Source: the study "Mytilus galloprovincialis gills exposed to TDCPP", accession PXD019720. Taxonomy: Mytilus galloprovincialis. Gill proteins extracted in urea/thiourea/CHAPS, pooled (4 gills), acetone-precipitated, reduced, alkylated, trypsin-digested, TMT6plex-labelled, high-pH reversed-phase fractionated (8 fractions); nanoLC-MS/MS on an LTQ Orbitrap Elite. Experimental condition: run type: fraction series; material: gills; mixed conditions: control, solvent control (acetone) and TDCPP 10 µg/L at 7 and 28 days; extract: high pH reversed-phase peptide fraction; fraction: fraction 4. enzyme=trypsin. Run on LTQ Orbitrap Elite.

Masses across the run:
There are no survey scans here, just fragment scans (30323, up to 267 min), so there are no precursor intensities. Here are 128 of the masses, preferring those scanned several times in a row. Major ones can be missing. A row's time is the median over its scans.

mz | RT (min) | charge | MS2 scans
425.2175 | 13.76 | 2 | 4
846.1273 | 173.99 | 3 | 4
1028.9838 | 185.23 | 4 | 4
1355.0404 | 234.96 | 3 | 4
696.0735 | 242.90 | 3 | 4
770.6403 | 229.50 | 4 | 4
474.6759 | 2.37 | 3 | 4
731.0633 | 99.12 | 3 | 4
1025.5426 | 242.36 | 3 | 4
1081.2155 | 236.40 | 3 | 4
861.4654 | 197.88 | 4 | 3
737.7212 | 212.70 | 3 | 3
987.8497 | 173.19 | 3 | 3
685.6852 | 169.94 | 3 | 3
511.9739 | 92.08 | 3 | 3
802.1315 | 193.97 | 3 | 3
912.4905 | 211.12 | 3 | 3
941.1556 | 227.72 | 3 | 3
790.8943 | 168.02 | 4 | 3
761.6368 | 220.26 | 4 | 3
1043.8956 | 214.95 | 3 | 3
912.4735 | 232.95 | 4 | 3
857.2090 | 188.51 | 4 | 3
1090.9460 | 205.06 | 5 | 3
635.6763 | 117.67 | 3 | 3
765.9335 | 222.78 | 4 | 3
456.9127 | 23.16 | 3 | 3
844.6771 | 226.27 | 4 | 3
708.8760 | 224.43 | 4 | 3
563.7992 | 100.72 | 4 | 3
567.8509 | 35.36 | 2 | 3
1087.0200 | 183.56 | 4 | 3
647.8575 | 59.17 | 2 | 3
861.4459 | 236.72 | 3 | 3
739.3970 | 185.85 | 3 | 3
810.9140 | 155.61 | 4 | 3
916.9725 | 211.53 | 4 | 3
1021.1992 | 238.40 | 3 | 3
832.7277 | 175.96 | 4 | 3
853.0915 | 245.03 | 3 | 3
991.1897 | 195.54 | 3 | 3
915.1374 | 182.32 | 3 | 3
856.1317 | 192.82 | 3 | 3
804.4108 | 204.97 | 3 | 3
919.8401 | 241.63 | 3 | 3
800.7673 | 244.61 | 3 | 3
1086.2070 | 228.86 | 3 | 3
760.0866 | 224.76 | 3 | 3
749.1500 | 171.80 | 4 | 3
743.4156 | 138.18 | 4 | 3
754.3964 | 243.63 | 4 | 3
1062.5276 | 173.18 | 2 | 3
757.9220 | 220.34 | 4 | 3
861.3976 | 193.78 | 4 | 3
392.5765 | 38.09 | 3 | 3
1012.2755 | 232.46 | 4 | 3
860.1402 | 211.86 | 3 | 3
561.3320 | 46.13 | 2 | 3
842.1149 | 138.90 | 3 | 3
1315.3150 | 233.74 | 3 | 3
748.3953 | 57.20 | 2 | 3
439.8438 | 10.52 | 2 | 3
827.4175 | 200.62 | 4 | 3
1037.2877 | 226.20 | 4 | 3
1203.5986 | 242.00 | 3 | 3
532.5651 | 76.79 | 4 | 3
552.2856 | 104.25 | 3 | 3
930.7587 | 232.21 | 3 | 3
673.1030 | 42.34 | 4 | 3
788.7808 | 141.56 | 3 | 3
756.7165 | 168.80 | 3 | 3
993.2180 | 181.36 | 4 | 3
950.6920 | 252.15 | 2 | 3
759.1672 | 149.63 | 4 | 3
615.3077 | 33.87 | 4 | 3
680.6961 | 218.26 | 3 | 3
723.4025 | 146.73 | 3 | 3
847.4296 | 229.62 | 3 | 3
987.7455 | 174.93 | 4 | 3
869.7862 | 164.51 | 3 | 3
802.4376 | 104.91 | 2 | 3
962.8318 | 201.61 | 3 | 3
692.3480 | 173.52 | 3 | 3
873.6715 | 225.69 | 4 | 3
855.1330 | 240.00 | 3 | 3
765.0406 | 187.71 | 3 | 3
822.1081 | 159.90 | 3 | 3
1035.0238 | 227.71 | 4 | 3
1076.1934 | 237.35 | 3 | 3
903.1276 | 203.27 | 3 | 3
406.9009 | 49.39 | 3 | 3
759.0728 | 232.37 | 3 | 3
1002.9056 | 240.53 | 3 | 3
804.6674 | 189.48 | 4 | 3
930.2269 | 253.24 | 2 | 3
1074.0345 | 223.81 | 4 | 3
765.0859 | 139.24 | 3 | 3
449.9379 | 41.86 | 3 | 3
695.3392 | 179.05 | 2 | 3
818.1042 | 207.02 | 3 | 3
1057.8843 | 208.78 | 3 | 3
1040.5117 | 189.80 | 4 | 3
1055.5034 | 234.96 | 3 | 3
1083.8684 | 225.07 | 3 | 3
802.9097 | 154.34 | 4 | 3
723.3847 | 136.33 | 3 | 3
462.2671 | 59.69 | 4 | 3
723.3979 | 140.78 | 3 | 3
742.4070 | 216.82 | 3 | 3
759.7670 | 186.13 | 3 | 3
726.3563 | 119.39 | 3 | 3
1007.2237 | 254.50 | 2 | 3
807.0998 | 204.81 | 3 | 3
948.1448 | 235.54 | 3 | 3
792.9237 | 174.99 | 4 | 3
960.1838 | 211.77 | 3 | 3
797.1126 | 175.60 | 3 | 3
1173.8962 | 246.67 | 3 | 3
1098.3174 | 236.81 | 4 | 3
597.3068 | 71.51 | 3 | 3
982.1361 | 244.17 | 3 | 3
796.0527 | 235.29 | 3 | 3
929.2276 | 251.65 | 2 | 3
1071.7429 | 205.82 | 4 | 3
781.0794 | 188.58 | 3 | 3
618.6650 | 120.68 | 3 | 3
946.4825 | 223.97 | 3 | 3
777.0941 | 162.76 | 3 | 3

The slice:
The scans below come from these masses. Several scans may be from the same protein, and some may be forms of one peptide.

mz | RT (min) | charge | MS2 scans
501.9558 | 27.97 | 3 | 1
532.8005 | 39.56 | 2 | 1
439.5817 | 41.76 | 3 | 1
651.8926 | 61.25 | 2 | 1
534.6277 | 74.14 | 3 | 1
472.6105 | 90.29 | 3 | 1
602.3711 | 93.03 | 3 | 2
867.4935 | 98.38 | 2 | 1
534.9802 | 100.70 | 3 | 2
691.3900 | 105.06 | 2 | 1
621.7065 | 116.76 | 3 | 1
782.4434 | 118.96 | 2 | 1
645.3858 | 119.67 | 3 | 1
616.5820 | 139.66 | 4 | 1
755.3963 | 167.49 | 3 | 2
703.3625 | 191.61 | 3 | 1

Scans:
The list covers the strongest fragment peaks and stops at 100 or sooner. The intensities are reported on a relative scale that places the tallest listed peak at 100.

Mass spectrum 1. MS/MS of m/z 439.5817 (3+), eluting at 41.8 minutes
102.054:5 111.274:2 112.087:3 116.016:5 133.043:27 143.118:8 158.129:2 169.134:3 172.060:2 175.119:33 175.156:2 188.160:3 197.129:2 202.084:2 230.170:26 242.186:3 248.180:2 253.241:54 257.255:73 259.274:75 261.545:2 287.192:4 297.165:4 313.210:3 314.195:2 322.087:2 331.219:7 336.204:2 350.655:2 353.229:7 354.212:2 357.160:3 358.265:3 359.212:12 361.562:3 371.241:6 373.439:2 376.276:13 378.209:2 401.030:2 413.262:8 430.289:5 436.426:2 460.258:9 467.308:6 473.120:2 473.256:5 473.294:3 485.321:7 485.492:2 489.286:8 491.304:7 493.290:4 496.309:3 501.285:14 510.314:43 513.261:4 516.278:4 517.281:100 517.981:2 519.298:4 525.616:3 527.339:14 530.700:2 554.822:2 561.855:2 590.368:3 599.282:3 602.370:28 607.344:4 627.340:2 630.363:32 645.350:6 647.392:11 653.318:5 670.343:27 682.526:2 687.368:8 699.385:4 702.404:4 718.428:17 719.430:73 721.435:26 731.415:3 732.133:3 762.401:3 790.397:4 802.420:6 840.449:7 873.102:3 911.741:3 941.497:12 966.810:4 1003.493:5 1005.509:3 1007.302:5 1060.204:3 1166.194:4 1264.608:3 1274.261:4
Fragment ions:
517.28	b3
510.31	y4-NH3
175.12	y1
630.36	b4
602.37	a4
133.04	immonium C(cam)
670.34	y5-NH3
230.17	cleaved tag
527.34	y4
359.21	b1
941.50	y8-NH3
460.26	b2
489.29	a3
687.37	y5
413.26	y3-NH3
331.22	y2
840.45	y7-NH3
353.23	internal PVR
430.29	y3
102.05	immonium E
513.26	internal C(cam)PVR
790.40	b5
112.09	immonium R-NH3
762.40	a5
313.21	y2-H2O
357.16	internal C(cam)PV
314.20	y2-NH3
Ranked matches:
1. (tmt)-ETGIC(cam)PVRR (confidence 99%)

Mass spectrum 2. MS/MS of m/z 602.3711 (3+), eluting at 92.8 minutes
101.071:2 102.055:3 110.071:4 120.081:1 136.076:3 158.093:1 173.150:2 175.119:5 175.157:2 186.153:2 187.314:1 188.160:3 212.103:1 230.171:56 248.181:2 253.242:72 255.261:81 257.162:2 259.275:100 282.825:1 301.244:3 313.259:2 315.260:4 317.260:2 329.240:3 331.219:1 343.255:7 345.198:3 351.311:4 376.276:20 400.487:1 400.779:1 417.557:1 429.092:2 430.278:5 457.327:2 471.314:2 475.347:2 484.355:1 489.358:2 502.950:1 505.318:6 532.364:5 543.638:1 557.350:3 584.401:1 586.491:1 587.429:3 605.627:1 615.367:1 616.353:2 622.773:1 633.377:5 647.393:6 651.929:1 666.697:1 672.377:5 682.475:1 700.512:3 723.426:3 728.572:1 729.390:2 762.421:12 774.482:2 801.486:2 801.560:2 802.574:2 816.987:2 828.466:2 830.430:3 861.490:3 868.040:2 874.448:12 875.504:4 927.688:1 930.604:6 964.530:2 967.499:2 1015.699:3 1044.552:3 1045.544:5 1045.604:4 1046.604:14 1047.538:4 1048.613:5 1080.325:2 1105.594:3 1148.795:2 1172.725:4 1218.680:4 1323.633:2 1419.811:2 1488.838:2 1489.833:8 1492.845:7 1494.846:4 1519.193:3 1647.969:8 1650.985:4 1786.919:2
Fragment ions:
230.17	cleaved tag
376.28	y1
762.42	y4
505.32	y2
930.60	b4
633.38	y3
1172.73	b6
875.50	y5
1218.68	y8
1105.59	y7
587.43	b1
102.06	immonium E
700.51	b2
616.35	y3-NH3
101.07	immonium Q
801.56	b3
615.37	y3-H2O
Ranked matches:
1. (tmt)-K(tmt)ITELEQEK(tmt) (confidence 90%)

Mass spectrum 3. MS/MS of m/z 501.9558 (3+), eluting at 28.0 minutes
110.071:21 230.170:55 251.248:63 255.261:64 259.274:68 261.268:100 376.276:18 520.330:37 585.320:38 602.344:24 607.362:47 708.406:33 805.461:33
Fragment ions:
230.17	cleaved tag
607.36	y4
585.32	b3-NH3
520.33	y3
805.46	y6
708.41	y5
602.34	b3
376.28	y1
Ranked matches:
1. (tmt)-RSEPPTSGSK(tmt) (confidence 99%)

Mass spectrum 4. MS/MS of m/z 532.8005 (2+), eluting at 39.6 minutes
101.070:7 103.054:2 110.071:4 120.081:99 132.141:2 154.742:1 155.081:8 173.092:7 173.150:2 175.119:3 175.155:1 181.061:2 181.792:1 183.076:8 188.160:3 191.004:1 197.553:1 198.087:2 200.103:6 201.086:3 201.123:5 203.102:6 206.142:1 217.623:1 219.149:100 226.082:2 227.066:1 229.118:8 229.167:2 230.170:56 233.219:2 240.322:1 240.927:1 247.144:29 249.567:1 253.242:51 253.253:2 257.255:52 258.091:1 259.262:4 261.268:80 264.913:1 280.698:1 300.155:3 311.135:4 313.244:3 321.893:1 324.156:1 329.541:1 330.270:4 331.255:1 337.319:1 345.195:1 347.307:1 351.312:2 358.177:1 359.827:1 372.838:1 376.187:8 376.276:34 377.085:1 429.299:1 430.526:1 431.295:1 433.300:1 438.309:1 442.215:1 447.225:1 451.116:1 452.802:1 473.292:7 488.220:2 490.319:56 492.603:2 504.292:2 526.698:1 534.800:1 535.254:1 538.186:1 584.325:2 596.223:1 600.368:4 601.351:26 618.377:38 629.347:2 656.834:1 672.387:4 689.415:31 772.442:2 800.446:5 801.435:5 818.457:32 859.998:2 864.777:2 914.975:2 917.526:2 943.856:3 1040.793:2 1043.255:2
Fragment ions:
219.15	a2
120.08	immonium F
490.32	y2
230.17	cleaved tag
618.38	y3
376.28	y1
818.46	y5
689.42	y4
247.14	b2
601.35	y3-NH3
376.19	b3
183.08	internal EA-H2O
229.12	internal VE
101.07	immonium Q
473.29	y2-NH3
173.09	internal EA-CO
200.10	internal AQ
800.45	y5-H2O
201.12	internal VE-CO
801.44	y5-NH3
600.37	y3-H2O
672.39	y4-NH3
300.16	internal VEA
201.09	internal EA
917.53	y6
447.23	b4
358.18	b3-H2O
Ranked matches:
1. FVEAQNK(tmt) (confidence 99%)

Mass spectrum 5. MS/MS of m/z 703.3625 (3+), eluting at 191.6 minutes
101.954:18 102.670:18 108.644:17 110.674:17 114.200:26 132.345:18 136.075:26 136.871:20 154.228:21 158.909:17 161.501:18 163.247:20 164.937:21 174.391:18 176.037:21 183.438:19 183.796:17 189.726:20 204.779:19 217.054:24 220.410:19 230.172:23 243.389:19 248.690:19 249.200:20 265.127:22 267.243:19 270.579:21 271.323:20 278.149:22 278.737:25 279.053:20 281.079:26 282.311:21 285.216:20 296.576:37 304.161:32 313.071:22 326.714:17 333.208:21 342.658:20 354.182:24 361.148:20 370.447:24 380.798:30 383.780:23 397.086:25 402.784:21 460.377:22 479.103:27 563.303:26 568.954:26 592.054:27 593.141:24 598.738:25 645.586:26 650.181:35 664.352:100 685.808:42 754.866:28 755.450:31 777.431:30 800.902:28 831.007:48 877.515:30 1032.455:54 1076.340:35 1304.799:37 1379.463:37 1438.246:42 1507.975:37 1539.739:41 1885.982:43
Fragment ions:
664.35	b4
1032.46	y8
304.16	y2
777.43	b5
563.30	b3
230.17	cleaved tag
Ranked matches:
1. (tmt)-FDATLVSLQDQLEDER (confidence 90%)

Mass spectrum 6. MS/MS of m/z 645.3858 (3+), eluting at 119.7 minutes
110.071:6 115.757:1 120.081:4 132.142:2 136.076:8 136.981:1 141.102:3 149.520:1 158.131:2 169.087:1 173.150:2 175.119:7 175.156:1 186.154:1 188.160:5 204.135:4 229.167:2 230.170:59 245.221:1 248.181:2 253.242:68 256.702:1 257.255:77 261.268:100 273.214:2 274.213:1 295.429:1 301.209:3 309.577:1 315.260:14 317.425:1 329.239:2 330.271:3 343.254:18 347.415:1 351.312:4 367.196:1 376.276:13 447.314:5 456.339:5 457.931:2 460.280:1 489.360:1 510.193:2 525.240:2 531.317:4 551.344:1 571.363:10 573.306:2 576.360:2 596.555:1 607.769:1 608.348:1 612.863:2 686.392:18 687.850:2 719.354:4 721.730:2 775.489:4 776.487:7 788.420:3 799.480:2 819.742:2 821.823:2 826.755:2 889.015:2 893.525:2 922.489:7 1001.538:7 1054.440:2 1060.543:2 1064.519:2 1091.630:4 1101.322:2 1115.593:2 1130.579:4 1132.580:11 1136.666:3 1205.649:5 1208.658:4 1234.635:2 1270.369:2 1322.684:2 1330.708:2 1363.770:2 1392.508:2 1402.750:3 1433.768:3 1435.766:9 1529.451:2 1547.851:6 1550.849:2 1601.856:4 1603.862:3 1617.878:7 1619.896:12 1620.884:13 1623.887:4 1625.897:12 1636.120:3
Fragment ions:
230.17	cleaved tag
686.39	b4
343.25	b1
315.26	a1
376.28	y1
571.36	b3
1001.54	b7
447.31	y2
456.34	b2
1130.58	b8
1363.77	y8
799.48	b5
Ranked matches:
1. (tmt)-IIDDLSDEK(tmt)AK(tmt) (confidence 90%)

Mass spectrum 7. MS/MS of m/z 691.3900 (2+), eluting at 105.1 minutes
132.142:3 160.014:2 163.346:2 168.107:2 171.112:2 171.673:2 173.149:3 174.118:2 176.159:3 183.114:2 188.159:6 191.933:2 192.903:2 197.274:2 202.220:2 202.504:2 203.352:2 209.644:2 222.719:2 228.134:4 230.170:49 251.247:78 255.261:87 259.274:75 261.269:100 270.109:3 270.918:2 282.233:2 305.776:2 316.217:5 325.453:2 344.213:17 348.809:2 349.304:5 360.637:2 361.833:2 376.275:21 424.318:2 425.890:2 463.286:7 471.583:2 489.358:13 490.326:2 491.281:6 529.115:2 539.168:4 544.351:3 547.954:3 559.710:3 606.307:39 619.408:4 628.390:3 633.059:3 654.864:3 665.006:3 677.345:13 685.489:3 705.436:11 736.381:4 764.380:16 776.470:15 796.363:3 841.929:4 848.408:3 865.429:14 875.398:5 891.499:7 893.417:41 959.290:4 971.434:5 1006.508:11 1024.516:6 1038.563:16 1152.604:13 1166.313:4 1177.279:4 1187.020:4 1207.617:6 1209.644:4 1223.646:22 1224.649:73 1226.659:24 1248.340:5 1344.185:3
Fragment ions:
230.17	cleaved tag
893.42	b6
606.31	b3
376.28	y1
344.21	b1
1038.56	y7
764.38	b5
776.47	y5
865.43	a6
677.35	b4
489.36	y2
1006.51	b7
705.44	y4
891.50	y6
463.29	a2
491.28	b2
316.22	a1
736.38	a5
Ranked matches:
1. (tmt)-NFDASEIK(tmt) (confidence 99%)

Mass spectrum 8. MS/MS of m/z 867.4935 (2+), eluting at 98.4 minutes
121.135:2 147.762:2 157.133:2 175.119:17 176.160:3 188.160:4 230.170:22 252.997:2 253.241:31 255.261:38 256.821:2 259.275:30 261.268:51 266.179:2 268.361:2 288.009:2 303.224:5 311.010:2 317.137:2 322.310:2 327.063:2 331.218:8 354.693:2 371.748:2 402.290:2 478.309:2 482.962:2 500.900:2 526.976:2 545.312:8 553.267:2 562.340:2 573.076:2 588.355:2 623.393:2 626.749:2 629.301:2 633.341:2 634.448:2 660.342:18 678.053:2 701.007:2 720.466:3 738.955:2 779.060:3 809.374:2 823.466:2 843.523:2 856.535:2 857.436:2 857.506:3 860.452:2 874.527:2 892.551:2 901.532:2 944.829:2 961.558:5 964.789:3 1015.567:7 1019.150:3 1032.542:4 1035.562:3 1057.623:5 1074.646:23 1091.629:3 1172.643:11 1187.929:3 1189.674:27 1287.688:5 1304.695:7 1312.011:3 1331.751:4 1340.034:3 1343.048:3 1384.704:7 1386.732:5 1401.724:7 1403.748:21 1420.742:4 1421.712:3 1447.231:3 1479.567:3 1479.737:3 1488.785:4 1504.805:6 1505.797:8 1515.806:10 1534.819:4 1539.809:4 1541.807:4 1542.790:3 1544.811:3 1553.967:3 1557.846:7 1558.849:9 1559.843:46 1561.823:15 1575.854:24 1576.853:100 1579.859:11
Fragment ions:
1559.84	b10
1189.67	y8
1074.65	y7
230.17	cleaved tag
1403.75	y10
660.34	b4
175.12	y1
1172.64	y8-NH3
545.31	b3
331.22	b1
1304.70	y9
303.22	a1
1287.69	y9-NH3
961.56	y6
1386.73	y10-NH3
1057.62	y7-NH3
1331.75	b8
857.51	y5-NH3
874.53	y5
860.45	b6
856.54	y5-H2O
402.29	a2
Ranked matches:
1. (tmt)-TVDDLSNK(tmt)IDR (confidence 99%)

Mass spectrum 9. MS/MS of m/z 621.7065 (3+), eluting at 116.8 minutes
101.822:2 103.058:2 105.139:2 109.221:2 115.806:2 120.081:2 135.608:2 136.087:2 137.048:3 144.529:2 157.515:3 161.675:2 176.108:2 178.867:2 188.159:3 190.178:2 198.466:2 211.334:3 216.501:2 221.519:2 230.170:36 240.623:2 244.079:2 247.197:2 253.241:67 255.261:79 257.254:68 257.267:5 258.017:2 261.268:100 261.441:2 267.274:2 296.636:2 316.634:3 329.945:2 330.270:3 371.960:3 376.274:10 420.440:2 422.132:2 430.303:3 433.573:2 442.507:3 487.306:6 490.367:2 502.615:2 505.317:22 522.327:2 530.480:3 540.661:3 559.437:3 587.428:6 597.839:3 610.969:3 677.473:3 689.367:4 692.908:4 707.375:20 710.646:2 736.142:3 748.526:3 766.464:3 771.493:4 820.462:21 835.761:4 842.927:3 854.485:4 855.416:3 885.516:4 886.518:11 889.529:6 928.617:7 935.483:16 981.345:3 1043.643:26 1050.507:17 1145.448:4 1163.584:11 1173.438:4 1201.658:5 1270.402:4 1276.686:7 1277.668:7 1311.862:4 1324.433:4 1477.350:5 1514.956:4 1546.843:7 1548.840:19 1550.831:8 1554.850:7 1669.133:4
Fragment ions:
230.17	cleaved tag
1043.64	b5
505.32	y2
820.46	y5
707.38	y4
1050.51	y7
935.48	y6
1163.58	y8
376.27	y1
1276.69	y9
928.62	b4
587.43	b1
487.31	y2-H2O
689.37	y4-H2O
559.44	a1
522.33	b5++
Ranked matches:
1. (tmt)-K(tmt)IIDDLSDEK(tmt) (confidence 99%)

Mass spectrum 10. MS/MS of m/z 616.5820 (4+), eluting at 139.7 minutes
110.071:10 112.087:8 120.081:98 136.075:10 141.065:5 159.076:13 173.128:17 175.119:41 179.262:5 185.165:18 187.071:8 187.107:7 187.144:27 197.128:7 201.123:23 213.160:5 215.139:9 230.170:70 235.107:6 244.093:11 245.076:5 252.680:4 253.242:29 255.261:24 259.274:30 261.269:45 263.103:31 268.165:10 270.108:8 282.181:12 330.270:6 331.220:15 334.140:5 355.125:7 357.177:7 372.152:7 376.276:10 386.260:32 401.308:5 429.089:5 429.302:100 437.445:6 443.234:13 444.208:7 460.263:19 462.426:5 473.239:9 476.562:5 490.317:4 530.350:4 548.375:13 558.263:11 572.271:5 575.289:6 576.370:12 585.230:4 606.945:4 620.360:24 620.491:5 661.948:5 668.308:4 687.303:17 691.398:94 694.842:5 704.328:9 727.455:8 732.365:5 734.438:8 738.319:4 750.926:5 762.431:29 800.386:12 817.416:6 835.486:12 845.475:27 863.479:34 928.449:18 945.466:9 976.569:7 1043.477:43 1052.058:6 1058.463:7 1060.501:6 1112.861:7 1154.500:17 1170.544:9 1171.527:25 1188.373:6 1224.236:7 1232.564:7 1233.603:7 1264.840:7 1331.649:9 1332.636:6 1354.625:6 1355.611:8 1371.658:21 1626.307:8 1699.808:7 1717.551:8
Fragment ions:
429.30	b2
120.08	immonium F
691.40	b4
230.17	cleaved tag
1043.48	y8-NH3
175.12	y1
863.48	b6
263.10	internal FD
762.43	b5
845.48	b6-H2O
187.14	internal TL-CO
1171.53	y9-NH3
620.36	internal K(tmt)FD
201.12	internal SL
1371.66	y11-NH3
460.26	y3
928.45	y7-NH3
185.17	internal LV-CO
687.30	y5-NH3
173.13	internal SL-CO
331.22	y2
443.23	y3-NH3
159.08	internal DA-CO
548.38	a3
800.39	y6-NH3
835.49	a6
576.37	b3
244.09	internal QD
558.26	y4-NH3
215.14	internal TL
1170.54	y9-H2O
945.47	y7
473.24	y7++
704.33	y5
112.09	immonium R-NH3
734.44	a5
187.07	internal DA
372.15	internal QDQ
444.21	internal SLQD
187.11	internal VS
976.57	b7
197.13	internal TL-H2O
357.18	internal LQD
1060.50	y8
235.11	internal FD-CO
575.29	y4
817.42	y6
694.84	y11++
401.31	a2
245.08	internal ED
334.14	internal FDA
213.16	internal LV
Ranked matches:
1. AK(tmt)FDATLVSLQDQLEDERR (confidence 99%)

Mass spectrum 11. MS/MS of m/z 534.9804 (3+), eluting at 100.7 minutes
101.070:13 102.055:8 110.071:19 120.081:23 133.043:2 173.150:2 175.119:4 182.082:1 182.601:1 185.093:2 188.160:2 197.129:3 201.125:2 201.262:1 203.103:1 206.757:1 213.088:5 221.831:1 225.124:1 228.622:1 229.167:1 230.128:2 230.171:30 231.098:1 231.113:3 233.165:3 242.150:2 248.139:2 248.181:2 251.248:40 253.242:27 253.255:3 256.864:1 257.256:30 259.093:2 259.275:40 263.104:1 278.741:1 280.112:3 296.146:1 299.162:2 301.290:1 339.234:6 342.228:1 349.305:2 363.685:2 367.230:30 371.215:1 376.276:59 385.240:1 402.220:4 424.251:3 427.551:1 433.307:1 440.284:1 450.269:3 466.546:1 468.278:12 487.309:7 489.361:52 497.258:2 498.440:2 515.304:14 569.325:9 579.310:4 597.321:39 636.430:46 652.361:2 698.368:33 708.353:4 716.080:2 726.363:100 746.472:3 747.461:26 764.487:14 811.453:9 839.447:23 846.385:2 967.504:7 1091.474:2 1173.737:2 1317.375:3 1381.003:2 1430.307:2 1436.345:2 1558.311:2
Fragment ions:
726.36	b4
376.28	y1
489.36	y2
636.43	y3
597.32	b3
698.37	a4
230.17	cleaved tag
367.23	b1
747.46	y4-NH3
839.45	b5
120.08	immonium F
110.07	immonium H
764.49	y4
101.07	immonium Q
468.28	b2
811.45	a5
569.33	a3
102.06	immonium E
967.50	b6
339.23	a1
213.09	internal TE-H2O
708.35	b4-H2O
579.31	b3-H2O
746.47	y4-H2O
450.27	b2-H2O
299.16	b3++
242.15	internal IQ
259.09	internal EE
363.69	b4++
440.28	a2
203.10	internal TE-CO
231.10	internal TE
Ranked matches:
1. (tmt)-HTEEIQFLK(tmt) (confidence 99%)

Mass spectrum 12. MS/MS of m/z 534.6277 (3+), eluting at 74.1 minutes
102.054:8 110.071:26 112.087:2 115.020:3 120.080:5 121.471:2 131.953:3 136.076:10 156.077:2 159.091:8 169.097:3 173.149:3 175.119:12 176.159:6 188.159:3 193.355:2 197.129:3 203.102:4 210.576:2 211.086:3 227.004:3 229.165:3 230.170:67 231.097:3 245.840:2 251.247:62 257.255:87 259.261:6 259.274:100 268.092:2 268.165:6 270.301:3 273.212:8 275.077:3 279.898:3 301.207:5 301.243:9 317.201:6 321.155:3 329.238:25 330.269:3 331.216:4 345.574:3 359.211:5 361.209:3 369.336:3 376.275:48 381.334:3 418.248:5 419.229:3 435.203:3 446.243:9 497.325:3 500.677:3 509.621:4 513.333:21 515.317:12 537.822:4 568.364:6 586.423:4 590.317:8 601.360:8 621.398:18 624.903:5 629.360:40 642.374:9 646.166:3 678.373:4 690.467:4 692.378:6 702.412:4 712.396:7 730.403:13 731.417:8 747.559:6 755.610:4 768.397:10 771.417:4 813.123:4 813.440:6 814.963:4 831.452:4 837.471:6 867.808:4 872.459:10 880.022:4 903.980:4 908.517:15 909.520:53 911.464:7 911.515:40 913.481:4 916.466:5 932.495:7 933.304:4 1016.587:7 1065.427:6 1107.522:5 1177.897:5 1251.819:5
Fragment ions:
230.17	cleaved tag
376.28	y1
629.36	b3
110.07	immonium H
329.24	b1
513.33	y2
730.40	b4
515.32	b2
872.46	y5
642.37	y3
301.24	a1
601.36	a3
159.09	immonium W
102.05	immonium E
712.40	b4-H2O
813.44	b5-H2O
831.45	b5
771.42	y4
702.41	a4
Ranked matches:
1. (tmt)-VWNTTEEHK(tmt) (confidence 99%)

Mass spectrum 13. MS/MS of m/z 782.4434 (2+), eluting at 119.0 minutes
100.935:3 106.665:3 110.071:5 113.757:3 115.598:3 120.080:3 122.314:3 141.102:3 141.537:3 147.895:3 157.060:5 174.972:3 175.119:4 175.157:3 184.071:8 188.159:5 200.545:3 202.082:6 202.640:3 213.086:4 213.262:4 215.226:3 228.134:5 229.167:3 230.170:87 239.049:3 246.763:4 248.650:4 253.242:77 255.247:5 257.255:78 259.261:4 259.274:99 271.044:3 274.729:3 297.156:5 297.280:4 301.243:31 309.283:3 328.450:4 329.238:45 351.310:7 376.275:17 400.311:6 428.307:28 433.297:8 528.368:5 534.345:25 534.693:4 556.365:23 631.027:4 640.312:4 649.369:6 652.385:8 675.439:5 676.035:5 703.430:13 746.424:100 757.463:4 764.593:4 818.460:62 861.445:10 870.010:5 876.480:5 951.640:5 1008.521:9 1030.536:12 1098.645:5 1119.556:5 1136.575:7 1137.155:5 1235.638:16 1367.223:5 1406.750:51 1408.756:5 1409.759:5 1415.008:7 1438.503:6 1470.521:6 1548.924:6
Fragment ions:
746.42	y5
230.17	cleaved tag
818.46	b5
329.24	b1
301.24	a1
428.31	b2
534.35	y3
556.37	b3
376.28	y1
1235.64	y9
703.43	b4
1030.54	b7
861.45	y6
1008.52	y7
433.30	y2
1136.58	y8
400.31	a2
649.37	y4
675.44	a4
528.37	a3
228.13	internal VQ
1119.56	y8-NH3
213.09	internal DP
120.08	immonium F
Ranked matches:
1. (tmt)-VVQFDPDTGK(tmt) (confidence 99%)

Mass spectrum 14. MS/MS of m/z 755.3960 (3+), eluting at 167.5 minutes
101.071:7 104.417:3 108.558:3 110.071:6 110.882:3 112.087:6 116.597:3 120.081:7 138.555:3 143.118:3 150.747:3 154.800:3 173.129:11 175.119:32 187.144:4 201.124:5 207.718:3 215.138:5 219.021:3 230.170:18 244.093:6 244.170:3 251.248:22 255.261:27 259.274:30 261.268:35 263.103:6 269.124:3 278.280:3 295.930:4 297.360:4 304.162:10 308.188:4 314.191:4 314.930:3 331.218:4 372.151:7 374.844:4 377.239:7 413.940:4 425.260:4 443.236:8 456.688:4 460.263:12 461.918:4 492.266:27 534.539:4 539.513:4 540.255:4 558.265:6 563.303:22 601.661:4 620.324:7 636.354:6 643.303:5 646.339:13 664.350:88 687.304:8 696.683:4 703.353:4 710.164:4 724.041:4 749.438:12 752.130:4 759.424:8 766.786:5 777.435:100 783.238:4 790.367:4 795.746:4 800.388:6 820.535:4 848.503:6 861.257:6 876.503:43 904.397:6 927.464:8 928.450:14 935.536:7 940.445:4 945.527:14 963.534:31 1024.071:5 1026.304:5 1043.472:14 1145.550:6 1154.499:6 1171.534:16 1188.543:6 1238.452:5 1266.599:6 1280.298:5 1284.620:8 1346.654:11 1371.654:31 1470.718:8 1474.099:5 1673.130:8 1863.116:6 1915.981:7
Against scan 5, this peptide measures about 156.10 Da heavier. Shared peaks include that scan's b3, b4 and b5. Shifted by that mass: scan 5's y2 to 460.26 (y3 here).
Fragment ions:
777.44	b5
664.35	b4
876.50	b6
175.12	y1
963.53	b7
1371.65	y11-NH3
492.27	b2
563.30	b3
230.17	cleaved tag
1171.53	y9-NH3
928.45	y7-NH3
945.53	b7-H2O
1043.47	y8-NH3
646.34	b4-H2O
460.26	y3
749.44	a5
173.13	internal SL-CO
1284.62	y10-NH3
443.24	y3-NH3
927.46	y7-H2O
687.30	y5-NH3
759.42	b5-H2O
1470.72	y12-NH3
101.07	immonium Q
377.24	b1
372.15	internal QDQ
120.08	immonium F
935.54	a7
800.39	y6-NH3
848.50	a6
558.27	y4-NH3
112.09	immonium R-NH3
636.35	a4
244.09	internal QD
201.12	internal SL
215.14	internal TL
187.14	internal TL-CO
331.22	y2
314.19	y2-NH3
Ranked matches:
1. (tmt)-FDATLVSLQDQLEDERR (confidence 99%)

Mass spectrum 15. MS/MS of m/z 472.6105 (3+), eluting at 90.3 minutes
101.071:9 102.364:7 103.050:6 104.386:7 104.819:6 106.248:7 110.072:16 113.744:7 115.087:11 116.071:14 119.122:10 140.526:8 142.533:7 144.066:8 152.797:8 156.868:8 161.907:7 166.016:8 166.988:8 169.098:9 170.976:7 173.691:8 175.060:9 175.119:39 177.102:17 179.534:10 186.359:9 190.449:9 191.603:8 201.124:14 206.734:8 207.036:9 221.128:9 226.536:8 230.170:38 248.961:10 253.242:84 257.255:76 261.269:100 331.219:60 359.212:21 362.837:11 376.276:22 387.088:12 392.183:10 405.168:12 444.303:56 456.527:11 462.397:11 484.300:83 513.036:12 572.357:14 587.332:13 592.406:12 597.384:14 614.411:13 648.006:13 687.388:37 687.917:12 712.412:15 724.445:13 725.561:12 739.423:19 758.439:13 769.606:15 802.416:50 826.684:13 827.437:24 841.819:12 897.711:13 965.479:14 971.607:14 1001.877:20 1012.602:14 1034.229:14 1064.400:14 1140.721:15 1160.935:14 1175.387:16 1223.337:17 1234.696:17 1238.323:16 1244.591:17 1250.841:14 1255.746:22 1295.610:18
Fragment ions:
484.30	y4-NH3
331.22	b1
444.30	b2
802.42	b5
175.12	y1
230.17	cleaved tag
687.39	b4
827.44	y7-NH3
712.41	y6-NH3
572.36	b3
597.38	y5-NH3
614.41	y5
101.07	immonium Q
Ranked matches:
1. (tmt)-TLQDDIGRIR (confidence 99%)

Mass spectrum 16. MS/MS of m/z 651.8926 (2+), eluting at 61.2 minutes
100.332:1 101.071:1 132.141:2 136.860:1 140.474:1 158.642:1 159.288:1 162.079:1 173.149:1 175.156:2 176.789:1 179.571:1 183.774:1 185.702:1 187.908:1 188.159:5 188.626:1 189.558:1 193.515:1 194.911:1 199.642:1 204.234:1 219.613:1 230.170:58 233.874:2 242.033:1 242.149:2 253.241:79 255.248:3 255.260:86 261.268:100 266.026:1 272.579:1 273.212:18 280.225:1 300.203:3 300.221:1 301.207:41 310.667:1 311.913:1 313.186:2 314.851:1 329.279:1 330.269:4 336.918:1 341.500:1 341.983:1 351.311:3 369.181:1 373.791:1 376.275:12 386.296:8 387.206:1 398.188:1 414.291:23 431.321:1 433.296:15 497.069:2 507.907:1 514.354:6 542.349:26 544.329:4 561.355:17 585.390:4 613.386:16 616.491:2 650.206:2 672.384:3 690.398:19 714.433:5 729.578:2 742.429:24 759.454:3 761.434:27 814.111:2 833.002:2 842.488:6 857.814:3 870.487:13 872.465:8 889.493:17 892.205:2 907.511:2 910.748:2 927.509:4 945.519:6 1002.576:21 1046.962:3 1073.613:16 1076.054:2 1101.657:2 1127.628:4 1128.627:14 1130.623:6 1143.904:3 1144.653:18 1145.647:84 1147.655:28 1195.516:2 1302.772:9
Fragment ions:
230.17	cleaved tag
301.21	b1
761.43	y5
542.35	b3
742.43	b5
414.29	b2
1002.58	y7
690.40	y4
273.21	a1
889.49	y6
561.36	y3
613.39	b4
433.30	y2
870.49	b6
376.28	y1
1302.77	p
386.30	a2
872.47	y6-NH3
514.35	a3
842.49	a6
714.43	a5
927.51	b7
585.39	a4
544.33	y3-NH3
672.38	y4-H2O
313.19	internal LQA
101.07	immonium Q
Ranked matches:
1. (tmt)-ALQAEQGK(tmt) (confidence 99%)

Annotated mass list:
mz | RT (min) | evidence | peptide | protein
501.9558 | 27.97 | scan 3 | (tmt)-RSEPPTSGSK(tmt) | Echinoderm microtubule-associated protein-like 6 (A0A8B6BJR3)
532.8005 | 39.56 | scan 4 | FVEAQNK(tmt) | Uncharacterized protein (A0A8B6HIV7)
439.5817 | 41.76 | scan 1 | (tmt)-ETGIC(cam)PVRR | Dynein light intermediate chain, axonemal (A0A8B6HSL7)
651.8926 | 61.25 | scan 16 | (tmt)-ALQAEQGK(tmt) | Dynein light intermediate chain, axonemal (A0A8B6HSL7)
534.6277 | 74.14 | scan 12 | (tmt)-VWNTTEEHK(tmt) | Echinoderm microtubule-associated protein-like 6 (A0A8B6BJR3)
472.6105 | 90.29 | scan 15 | (tmt)-TLQDDIGRIR | Uncharacterized protein (A0A8B6HIV7)
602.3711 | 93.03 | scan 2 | (tmt)-K(tmt)ITELEQEK(tmt) | Dynein light intermediate chain, axonemal (A0A8B6HSL7)
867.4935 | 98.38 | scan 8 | (tmt)-TVDDLSNK(tmt)IDR | Uncharacterized protein (A0A8B6HIV7)
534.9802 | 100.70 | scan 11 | (tmt)-HTEEIQFLK(tmt) | Dynein light intermediate chain, axonemal (A0A8B6HSL7)
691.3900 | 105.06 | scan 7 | (tmt)-NFDASEIK(tmt) | Uncharacterized protein (A0A8B6HIV7)
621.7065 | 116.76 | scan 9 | (tmt)-K(tmt)IIDDLSDEK(tmt) | Uncharacterized protein (A0A8B6HIV7)
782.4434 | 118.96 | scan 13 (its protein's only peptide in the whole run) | (tmt)-VVQFDPDTGK(tmt) | Regucalcin (A0A8B6HEL4) (rests on one peptide)
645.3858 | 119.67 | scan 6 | (tmt)-IIDDLSDEK(tmt)AK(tmt) | Uncharacterized protein (A0A8B6HIV7)
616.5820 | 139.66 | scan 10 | AK(tmt)FDATLVSLQDQLEDERR | Uncharacterized protein (A0A8B6HIV7)
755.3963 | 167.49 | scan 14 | (tmt)-FDATLVSLQDQLEDERR | Uncharacterized protein (A0A8B6HIV7)
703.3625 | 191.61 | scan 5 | (tmt)-FDATLVSLQDQLEDER | Uncharacterized protein (A0A8B6HIV7)

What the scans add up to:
- Scans 1, 2, 11 and 16: 4 peptides of Dynein light intermediate chain, axonemal (MGAL_10B056931, A0A8B6HSL7). These scans cover residues 116-124, 178-185, 191-199 and 231-239 of its 258 residues.
- Scans 3 and 12: 2 peptides of Echinoderm microtubule-associated protein-like 6 (MGAL_10B049191, A0A8B6BJR3). These scans cover residues 901-909 and 1225-1234 of its 1720 residues.
- Scans 4, 5, 6, 7, 8, 9, 10, 14 and 15: 9 peptides of Uncharacterized protein (MGAL_10B077567, A0A8B6HIV7). These scans cover residues 101-107, 121-128, 140-168, 176-186 and 221-230 of its 590 residues.